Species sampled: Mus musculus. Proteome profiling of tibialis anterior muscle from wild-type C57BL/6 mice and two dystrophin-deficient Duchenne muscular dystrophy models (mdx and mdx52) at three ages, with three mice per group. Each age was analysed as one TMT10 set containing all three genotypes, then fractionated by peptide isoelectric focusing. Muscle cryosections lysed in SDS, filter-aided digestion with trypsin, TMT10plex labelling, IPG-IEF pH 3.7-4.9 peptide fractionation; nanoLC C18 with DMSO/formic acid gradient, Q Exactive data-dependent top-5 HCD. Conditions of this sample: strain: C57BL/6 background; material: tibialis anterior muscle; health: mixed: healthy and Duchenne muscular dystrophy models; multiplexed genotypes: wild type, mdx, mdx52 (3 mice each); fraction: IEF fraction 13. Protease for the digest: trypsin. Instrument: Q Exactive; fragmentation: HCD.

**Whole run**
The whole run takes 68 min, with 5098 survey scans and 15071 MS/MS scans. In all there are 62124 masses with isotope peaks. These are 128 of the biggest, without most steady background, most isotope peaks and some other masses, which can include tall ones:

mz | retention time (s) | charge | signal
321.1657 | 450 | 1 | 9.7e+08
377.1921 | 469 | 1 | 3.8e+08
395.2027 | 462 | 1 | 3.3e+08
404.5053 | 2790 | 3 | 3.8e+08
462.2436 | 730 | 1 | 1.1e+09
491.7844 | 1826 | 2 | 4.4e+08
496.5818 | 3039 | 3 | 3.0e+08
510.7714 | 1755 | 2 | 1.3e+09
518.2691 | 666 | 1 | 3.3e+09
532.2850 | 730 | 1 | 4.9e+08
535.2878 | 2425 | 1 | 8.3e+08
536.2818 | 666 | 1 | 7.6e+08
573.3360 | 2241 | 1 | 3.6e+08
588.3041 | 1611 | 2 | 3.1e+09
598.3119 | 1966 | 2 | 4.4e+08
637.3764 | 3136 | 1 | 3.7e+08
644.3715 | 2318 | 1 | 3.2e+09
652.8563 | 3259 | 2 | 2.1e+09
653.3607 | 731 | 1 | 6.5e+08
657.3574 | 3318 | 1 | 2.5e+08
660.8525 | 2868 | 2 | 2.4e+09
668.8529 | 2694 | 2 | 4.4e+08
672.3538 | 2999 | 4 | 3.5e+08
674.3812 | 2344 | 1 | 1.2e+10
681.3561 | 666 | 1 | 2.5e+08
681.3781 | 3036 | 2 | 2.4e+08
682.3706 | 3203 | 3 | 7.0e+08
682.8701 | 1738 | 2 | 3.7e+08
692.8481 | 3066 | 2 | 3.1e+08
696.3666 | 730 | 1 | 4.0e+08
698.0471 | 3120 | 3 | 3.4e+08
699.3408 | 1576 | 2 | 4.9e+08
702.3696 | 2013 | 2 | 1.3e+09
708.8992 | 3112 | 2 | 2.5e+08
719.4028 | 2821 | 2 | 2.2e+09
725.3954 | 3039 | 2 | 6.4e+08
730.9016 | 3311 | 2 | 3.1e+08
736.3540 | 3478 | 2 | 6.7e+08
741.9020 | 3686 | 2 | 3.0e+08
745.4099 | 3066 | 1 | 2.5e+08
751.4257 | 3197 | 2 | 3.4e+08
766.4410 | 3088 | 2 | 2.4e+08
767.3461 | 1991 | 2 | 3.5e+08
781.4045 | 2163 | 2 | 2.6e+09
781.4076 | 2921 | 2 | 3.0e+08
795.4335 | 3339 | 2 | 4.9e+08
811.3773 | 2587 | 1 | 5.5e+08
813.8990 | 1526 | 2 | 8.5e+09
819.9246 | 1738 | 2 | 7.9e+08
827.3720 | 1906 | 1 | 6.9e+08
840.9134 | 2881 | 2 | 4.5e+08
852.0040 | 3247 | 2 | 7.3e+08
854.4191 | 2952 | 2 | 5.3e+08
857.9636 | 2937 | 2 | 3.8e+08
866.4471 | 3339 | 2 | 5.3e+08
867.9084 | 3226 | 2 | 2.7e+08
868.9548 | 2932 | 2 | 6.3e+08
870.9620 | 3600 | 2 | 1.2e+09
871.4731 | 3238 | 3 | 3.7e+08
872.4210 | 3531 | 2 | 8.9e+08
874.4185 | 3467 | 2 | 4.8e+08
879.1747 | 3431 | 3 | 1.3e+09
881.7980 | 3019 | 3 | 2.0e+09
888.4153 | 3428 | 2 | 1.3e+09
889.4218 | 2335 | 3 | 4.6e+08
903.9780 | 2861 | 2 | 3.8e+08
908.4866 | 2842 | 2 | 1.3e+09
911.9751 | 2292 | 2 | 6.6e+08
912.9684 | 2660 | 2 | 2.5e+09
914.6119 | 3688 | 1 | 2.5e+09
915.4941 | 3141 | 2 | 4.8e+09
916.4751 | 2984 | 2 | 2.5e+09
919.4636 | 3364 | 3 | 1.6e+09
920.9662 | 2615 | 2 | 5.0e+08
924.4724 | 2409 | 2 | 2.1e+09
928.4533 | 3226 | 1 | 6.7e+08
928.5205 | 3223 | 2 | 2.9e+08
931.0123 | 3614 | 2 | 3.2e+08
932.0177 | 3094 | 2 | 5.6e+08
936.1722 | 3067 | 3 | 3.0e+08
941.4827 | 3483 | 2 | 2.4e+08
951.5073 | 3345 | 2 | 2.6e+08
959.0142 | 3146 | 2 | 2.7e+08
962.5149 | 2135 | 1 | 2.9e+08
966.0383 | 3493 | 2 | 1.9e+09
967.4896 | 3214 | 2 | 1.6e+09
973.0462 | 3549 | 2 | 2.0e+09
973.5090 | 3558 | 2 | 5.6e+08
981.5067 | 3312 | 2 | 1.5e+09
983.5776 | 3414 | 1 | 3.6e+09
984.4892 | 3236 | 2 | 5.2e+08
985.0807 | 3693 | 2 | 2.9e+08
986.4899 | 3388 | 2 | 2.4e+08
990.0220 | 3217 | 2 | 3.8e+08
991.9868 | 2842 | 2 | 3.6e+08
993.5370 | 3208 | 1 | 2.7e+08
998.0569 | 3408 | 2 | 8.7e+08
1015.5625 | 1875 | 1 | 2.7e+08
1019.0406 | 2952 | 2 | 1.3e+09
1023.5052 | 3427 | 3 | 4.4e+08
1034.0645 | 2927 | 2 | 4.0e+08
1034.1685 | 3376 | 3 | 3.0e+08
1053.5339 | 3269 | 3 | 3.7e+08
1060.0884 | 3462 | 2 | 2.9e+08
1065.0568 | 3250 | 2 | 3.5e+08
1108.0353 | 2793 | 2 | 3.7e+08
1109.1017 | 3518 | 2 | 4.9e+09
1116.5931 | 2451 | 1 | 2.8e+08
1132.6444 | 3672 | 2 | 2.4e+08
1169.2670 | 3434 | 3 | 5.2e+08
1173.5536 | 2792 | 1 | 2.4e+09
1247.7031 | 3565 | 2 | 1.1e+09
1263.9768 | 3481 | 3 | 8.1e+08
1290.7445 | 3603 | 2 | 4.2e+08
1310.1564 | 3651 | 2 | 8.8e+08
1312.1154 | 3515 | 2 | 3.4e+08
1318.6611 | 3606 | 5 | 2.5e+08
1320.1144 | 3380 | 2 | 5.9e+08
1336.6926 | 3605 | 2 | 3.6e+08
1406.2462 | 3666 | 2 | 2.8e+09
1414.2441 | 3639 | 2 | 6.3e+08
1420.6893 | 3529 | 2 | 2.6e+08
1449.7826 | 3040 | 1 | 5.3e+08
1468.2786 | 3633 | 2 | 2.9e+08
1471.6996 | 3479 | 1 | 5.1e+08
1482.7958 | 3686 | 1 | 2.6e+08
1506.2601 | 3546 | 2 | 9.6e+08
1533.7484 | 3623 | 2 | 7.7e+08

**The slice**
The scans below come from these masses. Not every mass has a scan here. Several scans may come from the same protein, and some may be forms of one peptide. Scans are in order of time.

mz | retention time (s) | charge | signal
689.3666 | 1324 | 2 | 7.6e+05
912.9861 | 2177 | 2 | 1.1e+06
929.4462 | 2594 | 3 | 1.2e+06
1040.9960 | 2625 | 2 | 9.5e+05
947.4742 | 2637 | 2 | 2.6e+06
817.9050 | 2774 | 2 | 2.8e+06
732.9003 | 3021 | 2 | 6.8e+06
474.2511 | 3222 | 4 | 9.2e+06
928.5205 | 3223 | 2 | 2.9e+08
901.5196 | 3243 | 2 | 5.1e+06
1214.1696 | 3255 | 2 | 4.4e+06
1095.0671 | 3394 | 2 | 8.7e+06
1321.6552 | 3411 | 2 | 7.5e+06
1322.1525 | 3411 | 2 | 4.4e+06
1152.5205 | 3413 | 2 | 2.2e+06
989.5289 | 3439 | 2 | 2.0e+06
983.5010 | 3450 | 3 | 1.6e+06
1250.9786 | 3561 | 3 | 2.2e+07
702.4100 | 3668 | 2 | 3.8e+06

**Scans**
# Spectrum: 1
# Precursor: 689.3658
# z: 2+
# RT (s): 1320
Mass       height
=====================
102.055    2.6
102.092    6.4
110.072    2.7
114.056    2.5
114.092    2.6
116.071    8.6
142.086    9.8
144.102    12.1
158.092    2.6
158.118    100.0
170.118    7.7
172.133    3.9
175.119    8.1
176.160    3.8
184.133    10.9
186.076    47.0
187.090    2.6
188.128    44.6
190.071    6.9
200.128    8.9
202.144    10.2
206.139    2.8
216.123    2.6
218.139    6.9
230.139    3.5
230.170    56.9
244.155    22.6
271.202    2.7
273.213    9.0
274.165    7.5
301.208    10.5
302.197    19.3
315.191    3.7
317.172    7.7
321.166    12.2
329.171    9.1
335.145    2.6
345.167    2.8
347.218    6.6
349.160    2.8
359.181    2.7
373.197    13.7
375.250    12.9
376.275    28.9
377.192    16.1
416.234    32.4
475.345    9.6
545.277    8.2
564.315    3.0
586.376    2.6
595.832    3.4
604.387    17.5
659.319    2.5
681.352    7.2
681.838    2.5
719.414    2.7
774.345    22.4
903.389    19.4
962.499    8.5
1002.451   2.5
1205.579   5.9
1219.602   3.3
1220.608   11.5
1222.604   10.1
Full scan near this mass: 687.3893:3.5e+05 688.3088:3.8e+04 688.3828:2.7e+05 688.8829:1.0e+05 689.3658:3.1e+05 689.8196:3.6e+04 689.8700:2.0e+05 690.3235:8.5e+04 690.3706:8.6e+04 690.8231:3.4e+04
ID: [+229.1629]-ADENDEVK[+229.1629] (secure, 99%)
Annotated peaks: 102.06: immonium E, 230.17: cleaved tag, 273.21: a1, 301.21: b1, 376.28: y1, 416.23: b2, 475.35: y2, 545.28: b3, 586.38: y3-H2O, 604.39: y3, 659.32: b4, 719.41: y4, 774.35: b5, 903.39: b6, 962.50: y6, 1002.45: b7

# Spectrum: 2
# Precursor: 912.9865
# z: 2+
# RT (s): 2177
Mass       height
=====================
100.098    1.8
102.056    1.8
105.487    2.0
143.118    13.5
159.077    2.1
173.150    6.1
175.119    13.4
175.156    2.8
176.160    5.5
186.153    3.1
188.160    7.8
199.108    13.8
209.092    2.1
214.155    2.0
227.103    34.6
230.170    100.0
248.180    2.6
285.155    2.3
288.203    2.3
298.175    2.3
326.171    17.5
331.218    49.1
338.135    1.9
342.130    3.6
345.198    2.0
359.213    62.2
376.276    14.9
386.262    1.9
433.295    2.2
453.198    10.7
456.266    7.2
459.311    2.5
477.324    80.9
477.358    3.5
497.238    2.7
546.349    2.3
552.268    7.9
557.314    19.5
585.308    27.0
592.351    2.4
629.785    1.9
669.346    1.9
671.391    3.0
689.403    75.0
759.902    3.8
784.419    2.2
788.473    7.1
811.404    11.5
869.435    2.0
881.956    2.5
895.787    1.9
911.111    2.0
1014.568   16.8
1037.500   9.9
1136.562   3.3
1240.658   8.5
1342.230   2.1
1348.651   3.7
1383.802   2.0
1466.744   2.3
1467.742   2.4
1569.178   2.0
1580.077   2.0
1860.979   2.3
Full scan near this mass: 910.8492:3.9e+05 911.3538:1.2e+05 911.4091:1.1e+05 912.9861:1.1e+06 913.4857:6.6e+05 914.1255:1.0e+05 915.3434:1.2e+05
ID: [+229.1629]-EPEPEPEVPDTK[+229.1629] (secure, 99%)
Annotated peaks: 102.06: immonium E, 199.11: internal PE-CO, 209.09: internal PE-H2O, 227.10: internal PE, 230.17: cleaved tag, 326.17: internal PEV, 331.22: a1, 359.21: b1, 376.28: y1, 453.20: internal PEPE, 456.27: b2, 459.31: y2-H2O, 477.32: y2, 552.27: internal PEPEV, 557.31: a3, 585.31: b3, 592.35: y3, 671.39: y4-H2O, 689.40: y4, 788.47: y5, 811.40: b5, 1014.57: y7, 1037.50: b7, 1136.56: b8, 1240.66: y9, 1348.65: b10

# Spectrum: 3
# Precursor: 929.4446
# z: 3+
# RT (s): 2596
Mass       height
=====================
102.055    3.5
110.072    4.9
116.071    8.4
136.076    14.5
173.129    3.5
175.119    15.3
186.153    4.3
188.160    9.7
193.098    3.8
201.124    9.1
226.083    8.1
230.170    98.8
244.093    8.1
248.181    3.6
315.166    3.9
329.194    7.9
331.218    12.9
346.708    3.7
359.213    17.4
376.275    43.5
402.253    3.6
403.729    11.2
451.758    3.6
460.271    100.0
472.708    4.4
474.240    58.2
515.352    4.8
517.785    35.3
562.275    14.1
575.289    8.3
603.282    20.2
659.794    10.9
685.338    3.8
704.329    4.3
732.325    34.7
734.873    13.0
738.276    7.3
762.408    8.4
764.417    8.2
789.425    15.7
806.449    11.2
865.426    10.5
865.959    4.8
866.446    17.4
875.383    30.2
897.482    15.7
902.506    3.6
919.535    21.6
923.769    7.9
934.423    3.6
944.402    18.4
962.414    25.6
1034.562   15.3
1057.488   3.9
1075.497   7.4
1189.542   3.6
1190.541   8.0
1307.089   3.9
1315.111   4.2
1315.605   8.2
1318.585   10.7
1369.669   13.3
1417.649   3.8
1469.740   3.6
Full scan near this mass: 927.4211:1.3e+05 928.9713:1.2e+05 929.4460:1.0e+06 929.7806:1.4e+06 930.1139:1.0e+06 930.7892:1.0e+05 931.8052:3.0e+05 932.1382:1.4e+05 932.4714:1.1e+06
ID: [+229.1629]-EDEEE[+14.0157]SLNEVGYDDIGGC[+57.0215]RK[+229.1629] (probable, 90%)
Annotated peaks: 102.06: immonium E, 136.08: immonium Y, 173.13: internal SL-CO, 201.12: internal SL, 226.08: internal NE-H2O, 230.17: cleaved tag, 244.09: internal NE, 315.17: internal SLN, 331.22: a1, 346.71: y3++, 359.21: b1, 376.28: y1, 403.73: y5++, 451.76: y6-NH3++, 460.27: y6++, 474.24: b2, 515.35: y2-NH3, 517.79: y7++, 603.28: b3, 685.34: y10++, 704.33: a4, 732.33: b4, 734.87: y11++, 789.43: y5-NH3, 806.45: y5, 875.38: b5, 902.51: y6-NH3, 919.54: y6, 923.77: prec-NH3+++, 934.42: a6, 944.40: b6-H2O, 962.41: b6, 1034.56: y7, 1057.49: b7-H2O, 1075.50: b7, 1189.54: b8, 1318.59: b9, 1369.67: y10, 1417.65: b10

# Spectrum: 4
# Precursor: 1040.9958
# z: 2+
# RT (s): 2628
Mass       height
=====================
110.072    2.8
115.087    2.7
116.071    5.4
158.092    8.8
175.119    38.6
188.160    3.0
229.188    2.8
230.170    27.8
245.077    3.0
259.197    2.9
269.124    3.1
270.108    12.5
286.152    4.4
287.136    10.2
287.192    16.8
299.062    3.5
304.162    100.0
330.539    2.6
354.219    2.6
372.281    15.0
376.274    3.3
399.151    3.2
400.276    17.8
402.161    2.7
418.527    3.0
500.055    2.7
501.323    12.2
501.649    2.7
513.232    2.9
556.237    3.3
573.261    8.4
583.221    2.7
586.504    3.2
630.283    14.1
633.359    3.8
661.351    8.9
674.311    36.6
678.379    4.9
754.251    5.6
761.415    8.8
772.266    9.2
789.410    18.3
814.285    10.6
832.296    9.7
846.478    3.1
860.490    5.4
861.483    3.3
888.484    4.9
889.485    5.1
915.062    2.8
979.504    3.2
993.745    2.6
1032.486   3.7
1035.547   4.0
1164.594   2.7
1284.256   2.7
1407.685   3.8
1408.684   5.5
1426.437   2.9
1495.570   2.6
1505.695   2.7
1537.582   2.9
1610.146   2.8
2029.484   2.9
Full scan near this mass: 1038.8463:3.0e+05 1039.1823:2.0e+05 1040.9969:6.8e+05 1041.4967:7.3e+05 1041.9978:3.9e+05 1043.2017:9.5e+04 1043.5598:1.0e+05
ID: [+229.1629]-GLTC[+57.0215]QVFEQDTPGDER (secure, 99%)
Annotated peaks: 158.09: y1-NH3, 175.12: y1, 230.17: cleaved tag, 245.08: internal DE, 259.20: a1, 270.11: internal PGD, 286.15: y2-H2O, 287.14: y2-NH3, 287.19: b1, 304.16: y2, 372.28: a2, 399.15: internal PGDE, 400.28: b2, 402.16: y3-NH3, 501.32: b3, 556.24: y5-NH3, 573.26: y5, 633.36: a4, 661.35: b4, 674.31: y6, 761.42: a5, 789.41: b5, 860.49: a6, 888.48: b6, 889.49: b6 13C, 1032.49: prec-NH3++, 1035.55: b7, 1164.59: b8, 1407.69: b10, 1408.68: b10 13C

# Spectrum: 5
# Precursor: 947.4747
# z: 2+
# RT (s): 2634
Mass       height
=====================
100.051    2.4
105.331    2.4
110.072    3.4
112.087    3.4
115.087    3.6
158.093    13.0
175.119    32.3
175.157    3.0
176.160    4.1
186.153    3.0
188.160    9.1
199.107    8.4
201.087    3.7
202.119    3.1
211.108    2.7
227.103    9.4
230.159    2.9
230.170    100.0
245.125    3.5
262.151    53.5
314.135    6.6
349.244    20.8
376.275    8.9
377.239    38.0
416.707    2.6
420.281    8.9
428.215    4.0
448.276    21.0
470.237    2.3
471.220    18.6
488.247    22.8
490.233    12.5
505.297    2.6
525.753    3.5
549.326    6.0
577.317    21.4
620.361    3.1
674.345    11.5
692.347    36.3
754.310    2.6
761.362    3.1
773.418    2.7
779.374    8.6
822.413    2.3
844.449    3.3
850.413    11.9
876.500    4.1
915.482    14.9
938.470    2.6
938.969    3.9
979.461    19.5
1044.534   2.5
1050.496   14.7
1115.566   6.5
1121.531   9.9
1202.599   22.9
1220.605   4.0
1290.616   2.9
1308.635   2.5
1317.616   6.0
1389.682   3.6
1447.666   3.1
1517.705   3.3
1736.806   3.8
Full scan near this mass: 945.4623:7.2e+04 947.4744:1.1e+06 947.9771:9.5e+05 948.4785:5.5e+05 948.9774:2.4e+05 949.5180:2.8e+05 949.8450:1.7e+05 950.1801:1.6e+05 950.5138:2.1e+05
ID: [+229.1629]-FAEDSAEAAVSVPESR (secure, 99%)
Annotated peaks: 112.09: immonium R-NH3, 158.09: y1-NH3, 175.12: y1, 199.11: internal PE-CO, 201.09: internal AE, 227.10: internal PE, 230.17: cleaved tag, 245.13: y2-NH3, 262.15: y2, 314.14: internal PES, 349.24: a1, 377.24: b1, 420.28: a2, 448.28: b2, 470.24: y4-H2O, 471.22: y4-NH3, 488.25: y4, 549.33: a3, 577.32: b3, 674.35: y6, 692.35: b4, 761.36: b5-H2O, 773.42: y7, 779.37: b5, 844.45: y8, 850.41: b6, 915.48: y9, 938.47: prec-H2O++, 938.97: prec-NH3++, 979.46: b7, 1044.53: y10, 1050.50: b8, 1115.57: y11, 1121.53: b9, 1202.60: y12, 1220.61: b10, 1317.62: y13, 1517.71: y15

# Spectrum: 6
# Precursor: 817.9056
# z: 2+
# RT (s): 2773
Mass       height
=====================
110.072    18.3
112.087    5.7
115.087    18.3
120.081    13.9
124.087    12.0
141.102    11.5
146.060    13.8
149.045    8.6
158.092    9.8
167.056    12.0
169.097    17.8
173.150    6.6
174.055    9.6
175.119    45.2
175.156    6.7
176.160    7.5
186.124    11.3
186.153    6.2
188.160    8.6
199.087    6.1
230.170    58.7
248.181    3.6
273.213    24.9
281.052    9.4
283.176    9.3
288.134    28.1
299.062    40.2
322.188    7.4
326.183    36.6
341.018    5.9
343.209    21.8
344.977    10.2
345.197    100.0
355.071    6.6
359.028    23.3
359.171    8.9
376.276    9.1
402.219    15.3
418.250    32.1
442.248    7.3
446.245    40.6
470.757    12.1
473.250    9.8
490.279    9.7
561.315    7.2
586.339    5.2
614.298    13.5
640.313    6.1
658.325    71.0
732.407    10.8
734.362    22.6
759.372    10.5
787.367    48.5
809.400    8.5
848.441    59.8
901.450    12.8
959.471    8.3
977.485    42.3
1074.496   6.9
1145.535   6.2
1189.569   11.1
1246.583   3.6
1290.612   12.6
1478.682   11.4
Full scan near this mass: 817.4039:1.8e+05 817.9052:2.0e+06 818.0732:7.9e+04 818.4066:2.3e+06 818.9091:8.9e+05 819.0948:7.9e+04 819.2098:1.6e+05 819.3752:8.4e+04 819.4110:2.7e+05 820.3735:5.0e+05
ID: [+229.1629]-DTPDEPW[+3.9949]AFPAR (probable, 90%)
Annotated peaks: 112.09: immonium R-NH3, 120.08: immonium F, 141.10: internal PA-CO, 158.09: y1-NH3, 169.10: internal PA, 175.12: y1, 230.17: cleaved tag, 288.13: internal PW[+3.9949], 326.18: y3-NH3, 343.21: y3, 345.20: b1, 359.17: internal PW[+3.9949]A, 418.25: a2, 446.25: b2, 473.25: y4-NH3, 490.28: y4, 561.32: y5, 640.31: b4-H2O, 658.33: b4, 734.36: y6-NH3, 759.37: a5, 787.37: b5, 809.40: prec-NH3++, 848.44: y7, 959.47: y8-H2O, 977.49: y8, 1074.50: b7, 1145.54: b8, 1189.57: y10, 1290.61: y11

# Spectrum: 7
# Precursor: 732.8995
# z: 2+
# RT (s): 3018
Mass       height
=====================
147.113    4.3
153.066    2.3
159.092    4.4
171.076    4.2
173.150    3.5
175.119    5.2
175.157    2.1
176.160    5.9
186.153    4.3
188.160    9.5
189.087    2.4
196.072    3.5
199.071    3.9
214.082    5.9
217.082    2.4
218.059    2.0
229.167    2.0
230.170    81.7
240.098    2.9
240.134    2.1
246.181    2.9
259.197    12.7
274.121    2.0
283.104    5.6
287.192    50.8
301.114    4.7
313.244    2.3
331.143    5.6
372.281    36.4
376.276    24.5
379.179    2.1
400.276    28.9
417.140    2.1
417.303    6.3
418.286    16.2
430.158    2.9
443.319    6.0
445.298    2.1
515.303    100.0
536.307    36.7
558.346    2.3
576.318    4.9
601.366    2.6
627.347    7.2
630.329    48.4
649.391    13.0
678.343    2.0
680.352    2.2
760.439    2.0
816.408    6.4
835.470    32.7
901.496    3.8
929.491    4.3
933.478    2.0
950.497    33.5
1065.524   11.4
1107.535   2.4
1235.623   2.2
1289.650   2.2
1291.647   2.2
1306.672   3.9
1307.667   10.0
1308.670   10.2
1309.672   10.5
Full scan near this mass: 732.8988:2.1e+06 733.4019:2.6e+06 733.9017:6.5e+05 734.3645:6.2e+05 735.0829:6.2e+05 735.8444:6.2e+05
ID: [+229.1629]-GIN[+0.9840]DWLC[+57.0215]K[+229.1629] (secure, 99%)
Annotated peaks: 159.09: immonium W, 230.17: cleaved tag, 259.20: a1, 274.12: internal LC[+57.0215], 287.19: b1, 372.28: a2, 376.28: y1, 400.28: b2, 417.14: internal N[+0.9840]DW, 515.30: b3, 536.31: y2, 630.33: b4, 649.39: y3, 816.41: b5, 835.47: y4, 901.50: a6, 929.49: b6, 933.48: y5-NH3, 950.50: y5, 1065.52: y6

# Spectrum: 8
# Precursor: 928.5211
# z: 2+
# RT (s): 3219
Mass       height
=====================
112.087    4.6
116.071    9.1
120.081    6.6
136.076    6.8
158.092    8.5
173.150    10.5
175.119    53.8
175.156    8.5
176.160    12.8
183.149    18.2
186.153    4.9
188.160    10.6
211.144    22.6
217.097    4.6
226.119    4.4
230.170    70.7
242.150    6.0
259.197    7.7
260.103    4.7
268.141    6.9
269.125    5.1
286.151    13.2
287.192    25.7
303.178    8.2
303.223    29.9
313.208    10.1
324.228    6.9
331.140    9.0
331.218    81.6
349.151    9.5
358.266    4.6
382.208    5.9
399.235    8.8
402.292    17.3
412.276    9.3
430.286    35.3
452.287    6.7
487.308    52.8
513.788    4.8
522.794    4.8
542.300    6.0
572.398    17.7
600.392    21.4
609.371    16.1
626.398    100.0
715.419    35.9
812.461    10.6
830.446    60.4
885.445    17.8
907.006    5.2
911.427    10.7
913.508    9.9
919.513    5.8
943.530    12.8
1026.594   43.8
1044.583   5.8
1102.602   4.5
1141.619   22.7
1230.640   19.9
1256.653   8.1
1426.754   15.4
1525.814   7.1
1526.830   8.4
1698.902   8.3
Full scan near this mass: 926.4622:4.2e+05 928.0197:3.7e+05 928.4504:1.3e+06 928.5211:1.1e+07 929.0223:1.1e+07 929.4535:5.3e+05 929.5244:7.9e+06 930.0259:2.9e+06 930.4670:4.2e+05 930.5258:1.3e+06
ID: [+229.1629]-TVGIDDLTGEPLIQR (secure, 99%)
Annotated peaks: 112.09: immonium R-NH3, 158.09: y1-NH3, 175.12: y1, 183.15: internal PL-CO, 211.14: internal PL, 230.17: cleaved tag, 242.15: internal IQ, 286.15: y2-NH3, 303.18: y2, 303.22: a1, 324.23: internal PLI, 331.22: b1, 399.24: y3-NH3, 402.29: a2, 412.28: b2-H2O, 430.29: b2, 452.29: internal PLIQ, 487.31: b3, 572.40: a4, 600.39: b4, 609.37: y5-NH3, 626.40: y5, 715.42: b5, 812.46: y7, 830.45: b6, 913.51: y8, 919.51: prec-H2O++, 943.53: b7, 1026.59: y9, 1044.58: b8, 1141.62: y10, 1230.64: b10, 1256.65: y11, 1426.75: y13, 1525.81: y14, 1526.83: y14 13C

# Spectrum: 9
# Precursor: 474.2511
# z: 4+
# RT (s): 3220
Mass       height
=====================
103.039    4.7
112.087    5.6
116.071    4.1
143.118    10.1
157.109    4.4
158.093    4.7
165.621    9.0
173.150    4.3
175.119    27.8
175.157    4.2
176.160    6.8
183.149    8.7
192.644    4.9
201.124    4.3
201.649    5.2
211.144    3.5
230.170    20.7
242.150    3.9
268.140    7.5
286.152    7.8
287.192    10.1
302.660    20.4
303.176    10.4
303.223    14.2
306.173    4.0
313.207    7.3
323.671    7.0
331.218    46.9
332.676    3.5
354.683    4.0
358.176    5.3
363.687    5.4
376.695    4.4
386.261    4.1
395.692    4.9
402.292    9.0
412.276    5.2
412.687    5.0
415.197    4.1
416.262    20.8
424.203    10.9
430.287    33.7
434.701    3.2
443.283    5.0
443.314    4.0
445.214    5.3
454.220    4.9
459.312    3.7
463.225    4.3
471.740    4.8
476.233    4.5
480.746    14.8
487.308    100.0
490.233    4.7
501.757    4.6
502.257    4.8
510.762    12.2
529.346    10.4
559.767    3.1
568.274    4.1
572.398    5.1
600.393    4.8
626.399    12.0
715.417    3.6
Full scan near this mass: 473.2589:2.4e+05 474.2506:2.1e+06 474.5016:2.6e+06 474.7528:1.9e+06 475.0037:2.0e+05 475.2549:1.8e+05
Relative to scan 8, the neutral mass is about 37.95 Da heavier. Shared peaks include scan 8's b1, b2, b3, b4, b5, y1, y2 and y5.
ID: [+229.1629]-TVGIDDLTGEPLIQR, carrying a calcium ion in place of two protons (+37.947 Da) at an undetermined site (probable, 90%)
Annotated peaks: 112.09: immonium R-NH3, 157.11: y1-H2O, 158.09: y1-NH3, 175.12: y1, 183.15: internal PL-CO, 211.14: internal PL, 230.17: cleaved tag, 242.15: internal IQ, 286.15: y2-NH3, 303.18: y2, 303.22: a1, 331.22: b1, 402.29: a2, 412.28: b2-H2O, 416.26: y3, 430.29: b2, 459.31: a3, 476.23: y8++, 487.31: b3, 529.35: y4, 572.40: a4, 600.39: b4, 626.40: y5, 715.42: b5

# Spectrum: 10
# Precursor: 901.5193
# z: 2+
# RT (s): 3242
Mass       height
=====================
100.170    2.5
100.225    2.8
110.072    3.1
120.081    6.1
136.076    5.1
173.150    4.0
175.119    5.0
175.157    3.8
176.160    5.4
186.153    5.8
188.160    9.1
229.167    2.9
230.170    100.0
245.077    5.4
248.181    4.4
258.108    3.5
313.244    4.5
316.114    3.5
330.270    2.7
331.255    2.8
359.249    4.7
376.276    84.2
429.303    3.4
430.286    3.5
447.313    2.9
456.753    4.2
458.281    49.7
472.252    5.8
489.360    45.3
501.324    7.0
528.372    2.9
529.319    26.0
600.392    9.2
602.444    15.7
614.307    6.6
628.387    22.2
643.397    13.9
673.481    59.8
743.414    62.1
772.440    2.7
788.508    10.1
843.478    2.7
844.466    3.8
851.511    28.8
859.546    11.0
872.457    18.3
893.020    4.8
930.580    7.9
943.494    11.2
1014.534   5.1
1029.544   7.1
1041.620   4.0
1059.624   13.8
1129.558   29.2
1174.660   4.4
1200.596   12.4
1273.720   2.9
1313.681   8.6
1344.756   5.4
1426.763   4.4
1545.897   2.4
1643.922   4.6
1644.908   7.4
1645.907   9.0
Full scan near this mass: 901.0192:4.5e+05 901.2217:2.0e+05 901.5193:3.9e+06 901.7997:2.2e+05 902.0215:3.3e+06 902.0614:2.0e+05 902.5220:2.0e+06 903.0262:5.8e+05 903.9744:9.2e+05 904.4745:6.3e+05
ID: [+229.1629]-K[+100.0160]AVDEAADALLK[+229.1629] (probable, 90%)
Annotated peaks: 230.17: cleaved tag, 245.08: internal DE, 258.11: internal AAD, 316.11: internal DEA, 359.25: y1-NH3, 376.28: y1, 430.29: a1, 458.28: b1, 472.25: b6++, 489.36: y2, 501.32: a2, 529.32: b2, 600.39: a3, 602.44: y3, 628.39: b3, 673.48: y4, 743.41: b4, 788.51: y5, 844.47: a5, 859.55: y6, 872.46: b5, 930.58: y7, 943.49: b6, 1014.53: b7, 1041.62: y8-H2O, 1059.62: y8, 1129.56: b8, 1174.66: y9, 1200.60: b9, 1273.72: y10, 1313.68: b10, 1344.76: y11, 1426.76: b11

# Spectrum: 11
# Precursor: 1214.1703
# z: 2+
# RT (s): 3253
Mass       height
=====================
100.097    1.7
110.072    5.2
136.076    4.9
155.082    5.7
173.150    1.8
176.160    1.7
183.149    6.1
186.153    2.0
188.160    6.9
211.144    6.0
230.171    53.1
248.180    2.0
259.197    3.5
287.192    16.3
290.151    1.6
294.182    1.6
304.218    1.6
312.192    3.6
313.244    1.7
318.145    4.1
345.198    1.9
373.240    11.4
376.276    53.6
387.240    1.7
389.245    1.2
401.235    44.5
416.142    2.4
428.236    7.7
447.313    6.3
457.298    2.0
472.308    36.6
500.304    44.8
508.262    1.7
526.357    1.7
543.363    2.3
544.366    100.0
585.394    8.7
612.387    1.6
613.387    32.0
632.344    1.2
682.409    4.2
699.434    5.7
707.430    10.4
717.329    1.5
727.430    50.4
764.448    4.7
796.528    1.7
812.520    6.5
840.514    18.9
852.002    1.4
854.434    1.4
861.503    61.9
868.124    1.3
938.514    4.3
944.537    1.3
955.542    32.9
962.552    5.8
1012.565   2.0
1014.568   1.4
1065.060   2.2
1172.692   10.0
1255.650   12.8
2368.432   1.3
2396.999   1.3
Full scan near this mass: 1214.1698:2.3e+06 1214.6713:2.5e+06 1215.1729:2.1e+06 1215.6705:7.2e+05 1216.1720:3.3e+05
ID: [+229.1629]-GNVLNLN[+0.9840]GAGDPLTPGYPAK[+229.1629] (secure, 99%)
Annotated peaks: 136.08: immonium Y, 155.08: internal PG, 183.15: internal PL-CO, 211.14: internal PL, 230.17: cleaved tag, 259.20: a1, 287.19: b1, 294.18: internal PLT-H2O, 312.19: internal PLT, 318.15: internal PGY, 373.24: a2, 376.28: y1, 401.24: b2, 447.31: y2, 472.31: a3, 500.30: b3, 526.36: y3-H2O, 544.37: y3, 585.39: a4, 613.39: b4, 699.43: a5, 707.43: y4, 727.43: b5, 764.45: y5, 812.52: a6, 840.51: b6, 861.50: y6, 938.51: b7-NH3, 944.54: y7-H2O, 955.54: b7, 962.55: y7, 1012.57: b8, 1172.69: y9, 1255.65: b11

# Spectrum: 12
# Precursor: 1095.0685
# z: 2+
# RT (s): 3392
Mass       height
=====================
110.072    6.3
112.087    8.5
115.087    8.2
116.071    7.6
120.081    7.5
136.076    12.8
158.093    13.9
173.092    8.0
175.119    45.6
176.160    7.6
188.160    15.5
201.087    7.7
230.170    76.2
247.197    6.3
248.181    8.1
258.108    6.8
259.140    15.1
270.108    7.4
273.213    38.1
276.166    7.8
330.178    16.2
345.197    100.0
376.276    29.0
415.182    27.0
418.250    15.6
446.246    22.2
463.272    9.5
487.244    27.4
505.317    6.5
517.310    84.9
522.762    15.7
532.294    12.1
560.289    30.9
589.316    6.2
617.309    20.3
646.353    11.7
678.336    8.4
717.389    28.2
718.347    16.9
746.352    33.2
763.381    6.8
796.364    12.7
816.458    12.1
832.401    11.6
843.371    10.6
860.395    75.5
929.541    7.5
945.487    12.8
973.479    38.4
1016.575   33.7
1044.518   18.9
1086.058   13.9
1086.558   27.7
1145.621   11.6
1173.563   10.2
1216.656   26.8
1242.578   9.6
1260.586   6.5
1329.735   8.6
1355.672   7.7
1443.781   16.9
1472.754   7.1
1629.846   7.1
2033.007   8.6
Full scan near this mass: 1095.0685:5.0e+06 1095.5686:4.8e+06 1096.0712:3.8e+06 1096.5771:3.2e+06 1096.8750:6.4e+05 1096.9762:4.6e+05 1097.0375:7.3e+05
ID: [+229.1629]-DTNGENIAESLVAEGLATR (secure, 99%)
Annotated peaks: 112.09: immonium R-NH3, 158.09: y1-NH3, 173.09: internal AT, 175.12: y1, 201.09: internal AE, 230.17: cleaved tag, 258.11: internal AEG, 259.14: y2-NH3, 276.17: y2, 330.18: y3-NH3, 345.20: b1, 418.25: a2, 446.25: b2, 517.31: y5, 532.29: a3, 560.29: b3, 589.32: a4, 617.31: b4, 646.35: y6, 717.39: y7, 746.35: b5, 816.46: y8, 832.40: a6, 843.37: b6-NH3, 860.40: b6, 929.54: y9, 945.49: a7, 973.48: b7, 1016.58: y10, 1044.52: b8, 1086.06: prec-H2O++, 1086.56: prec-NH3++, 1145.62: y11, 1173.56: b9, 1216.66: y12, 1242.58: b10-H2O, 1260.59: b10, 1329.74: y13, 1355.67: b11-H2O, 1443.78: y14, 1472.75: b12, 1629.85: y16

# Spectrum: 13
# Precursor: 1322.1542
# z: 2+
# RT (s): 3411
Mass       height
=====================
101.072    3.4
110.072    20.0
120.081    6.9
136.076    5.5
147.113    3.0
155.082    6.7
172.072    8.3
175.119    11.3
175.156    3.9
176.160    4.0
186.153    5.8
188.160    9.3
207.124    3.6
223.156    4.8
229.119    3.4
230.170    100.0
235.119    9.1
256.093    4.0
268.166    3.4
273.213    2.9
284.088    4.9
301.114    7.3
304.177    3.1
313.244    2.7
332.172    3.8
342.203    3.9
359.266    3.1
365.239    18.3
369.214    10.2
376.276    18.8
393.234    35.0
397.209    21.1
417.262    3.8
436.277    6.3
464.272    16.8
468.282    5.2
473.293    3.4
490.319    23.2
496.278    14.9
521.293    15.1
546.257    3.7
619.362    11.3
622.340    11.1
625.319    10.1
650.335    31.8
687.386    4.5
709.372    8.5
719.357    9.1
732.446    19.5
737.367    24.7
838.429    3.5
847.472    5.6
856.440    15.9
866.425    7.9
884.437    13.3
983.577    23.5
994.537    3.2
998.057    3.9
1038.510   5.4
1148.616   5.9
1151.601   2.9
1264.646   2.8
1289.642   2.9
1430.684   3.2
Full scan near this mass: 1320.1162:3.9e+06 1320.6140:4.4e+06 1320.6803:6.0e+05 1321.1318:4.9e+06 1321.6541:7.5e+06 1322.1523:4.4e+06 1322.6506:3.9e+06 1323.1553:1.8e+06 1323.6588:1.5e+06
ID: [+229.1629]-YAGESFPGIYDAM[+15.9949]FDIENK[+229.1629] with an M+2 precursor (secure, 98%)
Annotated peaks: 120.08: immonium F, 136.08: immonium Y, 155.08: internal PG, 229.12: internal DI, 230.17: cleaved tag, 268.17: internal PGI, 365.24: a1, 376.28: y1, 393.23: b1, 436.28: a2, 464.27: b2, 473.29: y2-NH3, 490.32: y2, 521.29: b3, 546.26: internal PGIYD, 619.36: y3, 622.34: a4, 650.34: b4, 709.37: a5, 719.36: b5-H2O, 732.45: y4, 737.37: b5, 847.47: y5, 856.44: a6, 866.43: b6-H2O, 884.44: b6, 994.54: y6, 1038.51: b8, 1148.62: y8-CH4SO, 1151.60: b9

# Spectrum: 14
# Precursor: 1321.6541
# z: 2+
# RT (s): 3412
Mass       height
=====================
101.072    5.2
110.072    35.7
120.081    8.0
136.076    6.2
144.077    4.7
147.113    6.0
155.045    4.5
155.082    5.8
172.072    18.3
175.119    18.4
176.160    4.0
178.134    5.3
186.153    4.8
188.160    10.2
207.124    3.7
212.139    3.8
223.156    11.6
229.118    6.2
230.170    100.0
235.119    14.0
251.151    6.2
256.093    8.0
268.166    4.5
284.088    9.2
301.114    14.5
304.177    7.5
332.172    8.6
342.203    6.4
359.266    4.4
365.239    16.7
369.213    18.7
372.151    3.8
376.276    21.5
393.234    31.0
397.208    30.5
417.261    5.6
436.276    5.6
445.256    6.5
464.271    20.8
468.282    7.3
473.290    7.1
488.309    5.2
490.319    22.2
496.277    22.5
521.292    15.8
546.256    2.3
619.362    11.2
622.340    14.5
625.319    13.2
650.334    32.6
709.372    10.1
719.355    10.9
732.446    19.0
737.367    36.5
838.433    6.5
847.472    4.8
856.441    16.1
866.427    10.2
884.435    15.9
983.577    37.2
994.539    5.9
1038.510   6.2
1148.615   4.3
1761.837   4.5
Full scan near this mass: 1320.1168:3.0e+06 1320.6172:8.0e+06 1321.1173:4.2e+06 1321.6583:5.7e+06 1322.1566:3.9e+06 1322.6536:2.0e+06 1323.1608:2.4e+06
ID: [+229.1629]-YAGESFPGIYDAM[+15.9949]FDIENK[+229.1629] with an M+1 precursor (probable, 90%); alternatively [+229.1629]-YAGESFP[+15.9949]GIYDAMFDIENK[+229.1629] with an M+1 precursor (outside chance, 10%)
Annotated peaks, taking the likeliest candidate: 120.08: immonium F, 136.08: immonium Y, 230.17: cleaved tag, 268.17: internal PGI, 365.24: a1, 376.28: y1, 393.23: b1, 436.28: a2, 464.27: b2, 473.29: y2-NH3, 490.32: y2, 521.29: b3, 546.26: internal PGIYD, 619.36: y3, 622.34: a4, 650.33: b4, 709.37: a5, 719.36: b5-H2O, 732.45: y4, 737.37: b5, 847.47: y5, 856.44: a6, 866.43: b6-H2O, 884.44: b6, 994.54: y6, 1038.51: b8, 1148.62: y8-CH4SO

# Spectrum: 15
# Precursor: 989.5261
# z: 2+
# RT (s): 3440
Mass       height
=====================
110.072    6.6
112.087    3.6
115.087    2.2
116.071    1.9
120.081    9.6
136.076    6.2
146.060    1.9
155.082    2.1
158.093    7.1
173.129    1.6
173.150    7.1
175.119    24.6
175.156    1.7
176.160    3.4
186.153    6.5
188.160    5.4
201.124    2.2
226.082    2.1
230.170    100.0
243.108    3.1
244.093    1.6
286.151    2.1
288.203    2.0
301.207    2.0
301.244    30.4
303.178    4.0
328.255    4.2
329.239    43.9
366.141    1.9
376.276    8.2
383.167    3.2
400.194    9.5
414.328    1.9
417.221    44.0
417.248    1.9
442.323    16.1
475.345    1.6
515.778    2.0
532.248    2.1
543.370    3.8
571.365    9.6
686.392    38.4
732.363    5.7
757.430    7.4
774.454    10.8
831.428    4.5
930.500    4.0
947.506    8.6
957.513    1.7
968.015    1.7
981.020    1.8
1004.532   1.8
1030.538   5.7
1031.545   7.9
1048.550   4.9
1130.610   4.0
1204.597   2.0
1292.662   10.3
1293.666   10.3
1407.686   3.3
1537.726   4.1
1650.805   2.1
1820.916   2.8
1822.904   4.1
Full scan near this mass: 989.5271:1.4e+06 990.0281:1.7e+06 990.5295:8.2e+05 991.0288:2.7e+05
ID: [+229.1629]-VLEDAW[+3.9949]TVVSLDNQR (probable, 90%)
Annotated peaks: 112.09: immonium R-NH3, 158.09: y1-NH3, 173.13: internal TV-CO, 175.12: y1, 201.12: internal TV, 230.17: cleaved tag, 243.11: internal NQ, 286.15: y2-NH3, 301.24: a1, 303.18: y2, 329.24: b1, 400.19: y3-NH3, 414.33: a2, 417.22: y3, 442.32: b2, 532.25: y4, 543.37: a3, 571.37: b3, 686.39: b4, 732.36: y6, 757.43: b5, 831.43: y7, 930.50: y8, 947.51: b6, 981.02: prec-NH3++, 1030.54: b7-H2O, 1031.55: y9, 1048.55: b7, 1204.60: y10-NH3, 1292.66: y11, 1293.67: y11 13C, 1407.69: y12

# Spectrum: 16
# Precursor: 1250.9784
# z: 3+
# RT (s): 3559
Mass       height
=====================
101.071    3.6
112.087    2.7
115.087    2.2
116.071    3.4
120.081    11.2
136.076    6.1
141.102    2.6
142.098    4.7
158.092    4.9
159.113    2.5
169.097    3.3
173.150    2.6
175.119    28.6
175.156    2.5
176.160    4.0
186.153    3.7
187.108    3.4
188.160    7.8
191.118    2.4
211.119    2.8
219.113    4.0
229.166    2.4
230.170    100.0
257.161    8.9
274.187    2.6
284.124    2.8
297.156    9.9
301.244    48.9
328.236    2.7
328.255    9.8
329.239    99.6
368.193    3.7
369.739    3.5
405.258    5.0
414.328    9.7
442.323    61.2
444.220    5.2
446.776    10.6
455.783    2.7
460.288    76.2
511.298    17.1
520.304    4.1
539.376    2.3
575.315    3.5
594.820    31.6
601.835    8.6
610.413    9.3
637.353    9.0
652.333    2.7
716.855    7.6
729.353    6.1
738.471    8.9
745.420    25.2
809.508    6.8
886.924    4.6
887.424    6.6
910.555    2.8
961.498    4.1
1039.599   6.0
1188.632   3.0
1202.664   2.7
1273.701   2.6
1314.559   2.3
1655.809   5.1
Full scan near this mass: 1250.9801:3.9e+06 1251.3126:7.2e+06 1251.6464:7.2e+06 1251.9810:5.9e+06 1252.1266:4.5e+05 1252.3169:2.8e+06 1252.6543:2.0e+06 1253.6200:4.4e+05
ID: [+229.1629]-VLPAQATEYAFAFIQVPQDEDARTDAVDSVVR (secure, 99%)
Annotated peaks: 101.07: immonium Q, 112.09: immonium R-NH3, 120.08: immonium F, 136.08: immonium Y, 141.10: internal PA-CO, 158.09: y1-NH3, 159.11: internal SV-CO, 169.10: internal PA, 175.12: y1, 187.11: internal SV, 191.12: internal AF-CO, 219.11: internal AF, 230.17: cleaved tag, 257.16: y2-NH3, 274.19: y2, 297.16: internal PAQ, 301.24: a1, 329.24: b1, 368.19: internal PAQA, 414.33: a2, 442.32: b2, 444.22: internal DART, 460.29: y4, 539.38: b3, 575.32: y5, 594.82: y11++, 610.41: b4, 652.33: y12++, 716.86: y13++, 738.47: b5, 745.42: y7, 809.51: b6, 886.92: y16++, 887.42: y16++ 13C, 910.56: b7, 961.50: y9, 1039.60: b8, 1188.63: y11, 1202.66: b9, 1273.70: b10

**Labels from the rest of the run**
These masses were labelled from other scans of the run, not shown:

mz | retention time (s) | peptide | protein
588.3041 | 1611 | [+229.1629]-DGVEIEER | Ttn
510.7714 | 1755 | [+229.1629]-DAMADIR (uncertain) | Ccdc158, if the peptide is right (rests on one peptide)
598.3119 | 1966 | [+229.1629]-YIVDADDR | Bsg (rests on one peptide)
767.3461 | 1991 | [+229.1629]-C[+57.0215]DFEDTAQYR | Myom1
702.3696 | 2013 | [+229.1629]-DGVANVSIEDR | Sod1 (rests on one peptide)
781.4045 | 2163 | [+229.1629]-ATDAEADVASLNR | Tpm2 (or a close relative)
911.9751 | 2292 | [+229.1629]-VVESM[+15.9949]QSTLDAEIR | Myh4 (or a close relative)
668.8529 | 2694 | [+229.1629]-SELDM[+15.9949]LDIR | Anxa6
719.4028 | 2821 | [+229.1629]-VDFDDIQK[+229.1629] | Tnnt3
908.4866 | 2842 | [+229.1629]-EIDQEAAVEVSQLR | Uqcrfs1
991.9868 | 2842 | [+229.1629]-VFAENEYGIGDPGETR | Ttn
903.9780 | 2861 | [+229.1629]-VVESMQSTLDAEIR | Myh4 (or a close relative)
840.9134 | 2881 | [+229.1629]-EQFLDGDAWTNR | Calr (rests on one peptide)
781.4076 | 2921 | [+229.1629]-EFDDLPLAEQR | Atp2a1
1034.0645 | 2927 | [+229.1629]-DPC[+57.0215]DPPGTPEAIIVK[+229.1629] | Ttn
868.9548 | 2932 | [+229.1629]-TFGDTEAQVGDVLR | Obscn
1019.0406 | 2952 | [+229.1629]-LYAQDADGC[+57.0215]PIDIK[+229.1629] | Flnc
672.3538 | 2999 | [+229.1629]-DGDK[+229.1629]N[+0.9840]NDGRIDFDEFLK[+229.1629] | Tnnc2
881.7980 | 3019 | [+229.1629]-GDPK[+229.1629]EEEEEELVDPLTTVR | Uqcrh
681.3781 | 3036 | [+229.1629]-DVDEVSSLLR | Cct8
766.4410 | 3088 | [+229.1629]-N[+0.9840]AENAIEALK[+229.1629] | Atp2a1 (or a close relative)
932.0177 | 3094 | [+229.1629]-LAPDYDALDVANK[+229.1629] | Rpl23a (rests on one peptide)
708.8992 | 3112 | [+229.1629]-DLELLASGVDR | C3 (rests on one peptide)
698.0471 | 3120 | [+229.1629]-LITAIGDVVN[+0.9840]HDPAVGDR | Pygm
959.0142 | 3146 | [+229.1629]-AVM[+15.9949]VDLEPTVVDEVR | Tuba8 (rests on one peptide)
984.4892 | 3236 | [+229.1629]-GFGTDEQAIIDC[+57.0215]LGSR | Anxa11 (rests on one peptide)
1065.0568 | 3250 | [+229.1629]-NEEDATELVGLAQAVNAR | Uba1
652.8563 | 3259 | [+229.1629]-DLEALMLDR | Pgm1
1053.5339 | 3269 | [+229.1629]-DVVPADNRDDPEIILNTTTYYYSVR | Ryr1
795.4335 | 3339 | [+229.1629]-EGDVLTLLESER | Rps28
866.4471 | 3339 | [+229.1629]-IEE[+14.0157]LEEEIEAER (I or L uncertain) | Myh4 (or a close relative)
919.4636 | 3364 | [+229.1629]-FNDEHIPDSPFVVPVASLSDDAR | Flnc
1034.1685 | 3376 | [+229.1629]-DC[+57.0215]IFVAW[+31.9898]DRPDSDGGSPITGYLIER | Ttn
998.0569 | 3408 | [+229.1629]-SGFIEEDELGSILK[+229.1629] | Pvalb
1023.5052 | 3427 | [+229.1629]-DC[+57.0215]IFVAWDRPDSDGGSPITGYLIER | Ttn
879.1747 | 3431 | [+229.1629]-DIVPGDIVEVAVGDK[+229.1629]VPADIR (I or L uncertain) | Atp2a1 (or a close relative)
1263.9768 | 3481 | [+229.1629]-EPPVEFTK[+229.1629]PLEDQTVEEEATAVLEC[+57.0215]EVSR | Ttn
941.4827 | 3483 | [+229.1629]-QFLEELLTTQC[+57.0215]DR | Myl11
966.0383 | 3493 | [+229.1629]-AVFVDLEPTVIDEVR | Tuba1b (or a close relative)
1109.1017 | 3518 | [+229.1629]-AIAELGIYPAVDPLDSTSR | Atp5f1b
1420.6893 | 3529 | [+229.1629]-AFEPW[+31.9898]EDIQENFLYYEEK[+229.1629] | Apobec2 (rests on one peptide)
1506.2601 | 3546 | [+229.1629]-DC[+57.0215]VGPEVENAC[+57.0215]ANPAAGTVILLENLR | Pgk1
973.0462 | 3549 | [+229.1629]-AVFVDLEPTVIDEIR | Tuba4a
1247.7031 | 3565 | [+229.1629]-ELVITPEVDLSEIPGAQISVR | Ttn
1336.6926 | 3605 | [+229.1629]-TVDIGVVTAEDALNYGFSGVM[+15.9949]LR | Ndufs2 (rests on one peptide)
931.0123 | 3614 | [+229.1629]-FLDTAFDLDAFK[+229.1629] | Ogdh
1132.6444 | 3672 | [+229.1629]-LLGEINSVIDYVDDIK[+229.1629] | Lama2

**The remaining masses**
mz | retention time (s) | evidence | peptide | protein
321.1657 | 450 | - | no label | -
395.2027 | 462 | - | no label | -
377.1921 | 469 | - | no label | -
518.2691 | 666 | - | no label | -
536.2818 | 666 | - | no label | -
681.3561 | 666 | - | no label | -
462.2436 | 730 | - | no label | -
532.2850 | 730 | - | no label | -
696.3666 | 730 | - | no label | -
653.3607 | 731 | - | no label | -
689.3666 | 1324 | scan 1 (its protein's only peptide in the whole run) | [+229.1629]-ADENDEVK[+229.1629] | Golga2 (rests on one peptide)
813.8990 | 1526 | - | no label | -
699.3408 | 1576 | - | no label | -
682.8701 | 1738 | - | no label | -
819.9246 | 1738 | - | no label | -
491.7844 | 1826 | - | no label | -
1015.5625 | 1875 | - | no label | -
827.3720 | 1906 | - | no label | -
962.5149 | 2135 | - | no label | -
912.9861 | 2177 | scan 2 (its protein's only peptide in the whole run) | [+229.1629]-EPEPEPEVPDTK[+229.1629] | Mrps5 (rests on one peptide)
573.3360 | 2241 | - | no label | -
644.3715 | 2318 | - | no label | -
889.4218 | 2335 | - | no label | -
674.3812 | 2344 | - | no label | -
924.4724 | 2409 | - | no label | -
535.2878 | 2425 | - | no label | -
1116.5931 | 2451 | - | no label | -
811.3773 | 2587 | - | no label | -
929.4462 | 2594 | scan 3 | [+229.1629]-EDEEE[+14.0157]SLNEVGYDDIGGC[+57.0215]RK[+229.1629] | Vcp
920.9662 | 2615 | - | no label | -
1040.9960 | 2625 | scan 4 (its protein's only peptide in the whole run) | [+229.1629]-GLTC[+57.0215]QVFEQDTPGDER | Dock6 (rests on one peptide)
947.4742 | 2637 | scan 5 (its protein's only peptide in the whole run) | [+229.1629]-FAEDSAEAAVSVPESR | UPF0688 protein C1orf174 homolog (Q80WR5) (rests on one peptide)
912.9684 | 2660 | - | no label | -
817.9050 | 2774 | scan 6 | [+229.1629]-DTPDEPW[+3.9949]AFPAR | Snd1
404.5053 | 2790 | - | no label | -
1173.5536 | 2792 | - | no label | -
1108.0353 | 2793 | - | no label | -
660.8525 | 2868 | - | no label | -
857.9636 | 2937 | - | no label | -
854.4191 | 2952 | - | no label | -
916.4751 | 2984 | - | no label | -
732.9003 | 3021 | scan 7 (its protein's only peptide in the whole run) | [+229.1629]-GIN[+0.9840]DWLC[+57.0215]K[+229.1629] | Hhatl (rests on one peptide)
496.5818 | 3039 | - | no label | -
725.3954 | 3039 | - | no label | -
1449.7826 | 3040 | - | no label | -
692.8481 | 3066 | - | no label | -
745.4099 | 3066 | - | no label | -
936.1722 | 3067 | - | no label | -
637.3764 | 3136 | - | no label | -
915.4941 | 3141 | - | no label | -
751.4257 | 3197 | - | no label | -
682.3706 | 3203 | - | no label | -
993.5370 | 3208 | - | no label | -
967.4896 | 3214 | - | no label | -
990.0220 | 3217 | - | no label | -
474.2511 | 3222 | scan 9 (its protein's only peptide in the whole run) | [+229.1629]-TVGIDDLTGEPLIQR + a calcium ion in place of two protons (+37.947 Da) (site open) | Ak3 (rests on one peptide)
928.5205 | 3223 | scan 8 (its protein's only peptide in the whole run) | [+229.1629]-TVGIDDLTGEPLIQR | Ak3 (rests on one peptide)
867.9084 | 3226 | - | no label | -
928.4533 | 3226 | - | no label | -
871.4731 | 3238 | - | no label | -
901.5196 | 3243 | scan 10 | [+229.1629]-K[+100.0160]AVDEAADALLK[+229.1629] | Immt
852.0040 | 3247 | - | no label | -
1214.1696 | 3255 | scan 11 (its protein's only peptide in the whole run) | [+229.1629]-GNVLNLN[+0.9840]GAGDPLTPGYPAK[+229.1629] | Naalad2 (rests on one peptide)
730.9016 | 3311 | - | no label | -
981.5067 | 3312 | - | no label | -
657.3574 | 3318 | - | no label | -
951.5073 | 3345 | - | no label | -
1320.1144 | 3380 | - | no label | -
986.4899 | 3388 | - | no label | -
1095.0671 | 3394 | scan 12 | [+229.1629]-DTNGENIAESLVAEGLATR | Snd1
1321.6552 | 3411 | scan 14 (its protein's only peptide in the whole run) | [+229.1629]-YAGESFPGIYDAM[+15.9949]FDIENK[+229.1629] with an M+1 precursor (site uncertain) | Naalad2 (rests on one peptide)
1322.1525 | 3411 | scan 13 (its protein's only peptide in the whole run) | [+229.1629]-YAGESFPGIYDAM[+15.9949]FDIENK[+229.1629] with an M+2 precursor | Naalad2 (rests on one peptide)
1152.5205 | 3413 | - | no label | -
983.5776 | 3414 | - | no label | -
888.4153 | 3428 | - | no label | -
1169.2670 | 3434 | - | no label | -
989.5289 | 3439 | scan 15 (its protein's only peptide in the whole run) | [+229.1629]-VLEDAW[+3.9949]TVVSLDNQR | Metap1d (rests on one peptide)
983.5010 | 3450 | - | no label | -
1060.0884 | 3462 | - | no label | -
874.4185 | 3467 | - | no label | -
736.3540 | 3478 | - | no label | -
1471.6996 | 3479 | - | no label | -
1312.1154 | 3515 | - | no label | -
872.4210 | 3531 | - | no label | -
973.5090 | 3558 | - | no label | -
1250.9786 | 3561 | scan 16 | [+229.1629]-VLPAQATEYAFAFIQVPQDEDARTDAVDSVVR | Snd1
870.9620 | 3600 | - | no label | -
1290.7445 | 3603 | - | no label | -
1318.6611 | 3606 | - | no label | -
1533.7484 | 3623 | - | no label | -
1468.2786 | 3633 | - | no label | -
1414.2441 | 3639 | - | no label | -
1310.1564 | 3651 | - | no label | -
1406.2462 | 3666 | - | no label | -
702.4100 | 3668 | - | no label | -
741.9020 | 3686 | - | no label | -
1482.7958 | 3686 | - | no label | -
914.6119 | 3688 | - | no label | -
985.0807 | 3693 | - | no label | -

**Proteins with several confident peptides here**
- Scans 6, 12 and 16: 3 peptides of Staphylococcal nuclease domain-containing protein 1 (Snd1, Q78PY7). These scans cover residues 72-83, 117-135 and 788-819 of its 910 residues.
- Scans 11, 13 and 14: 2 peptides of N-acetylated-alpha-linked acidic dipeptidase 2 (Naalad2, Q9CZR2). These scans cover residues 246-265 and 690-708 of its 740 residues.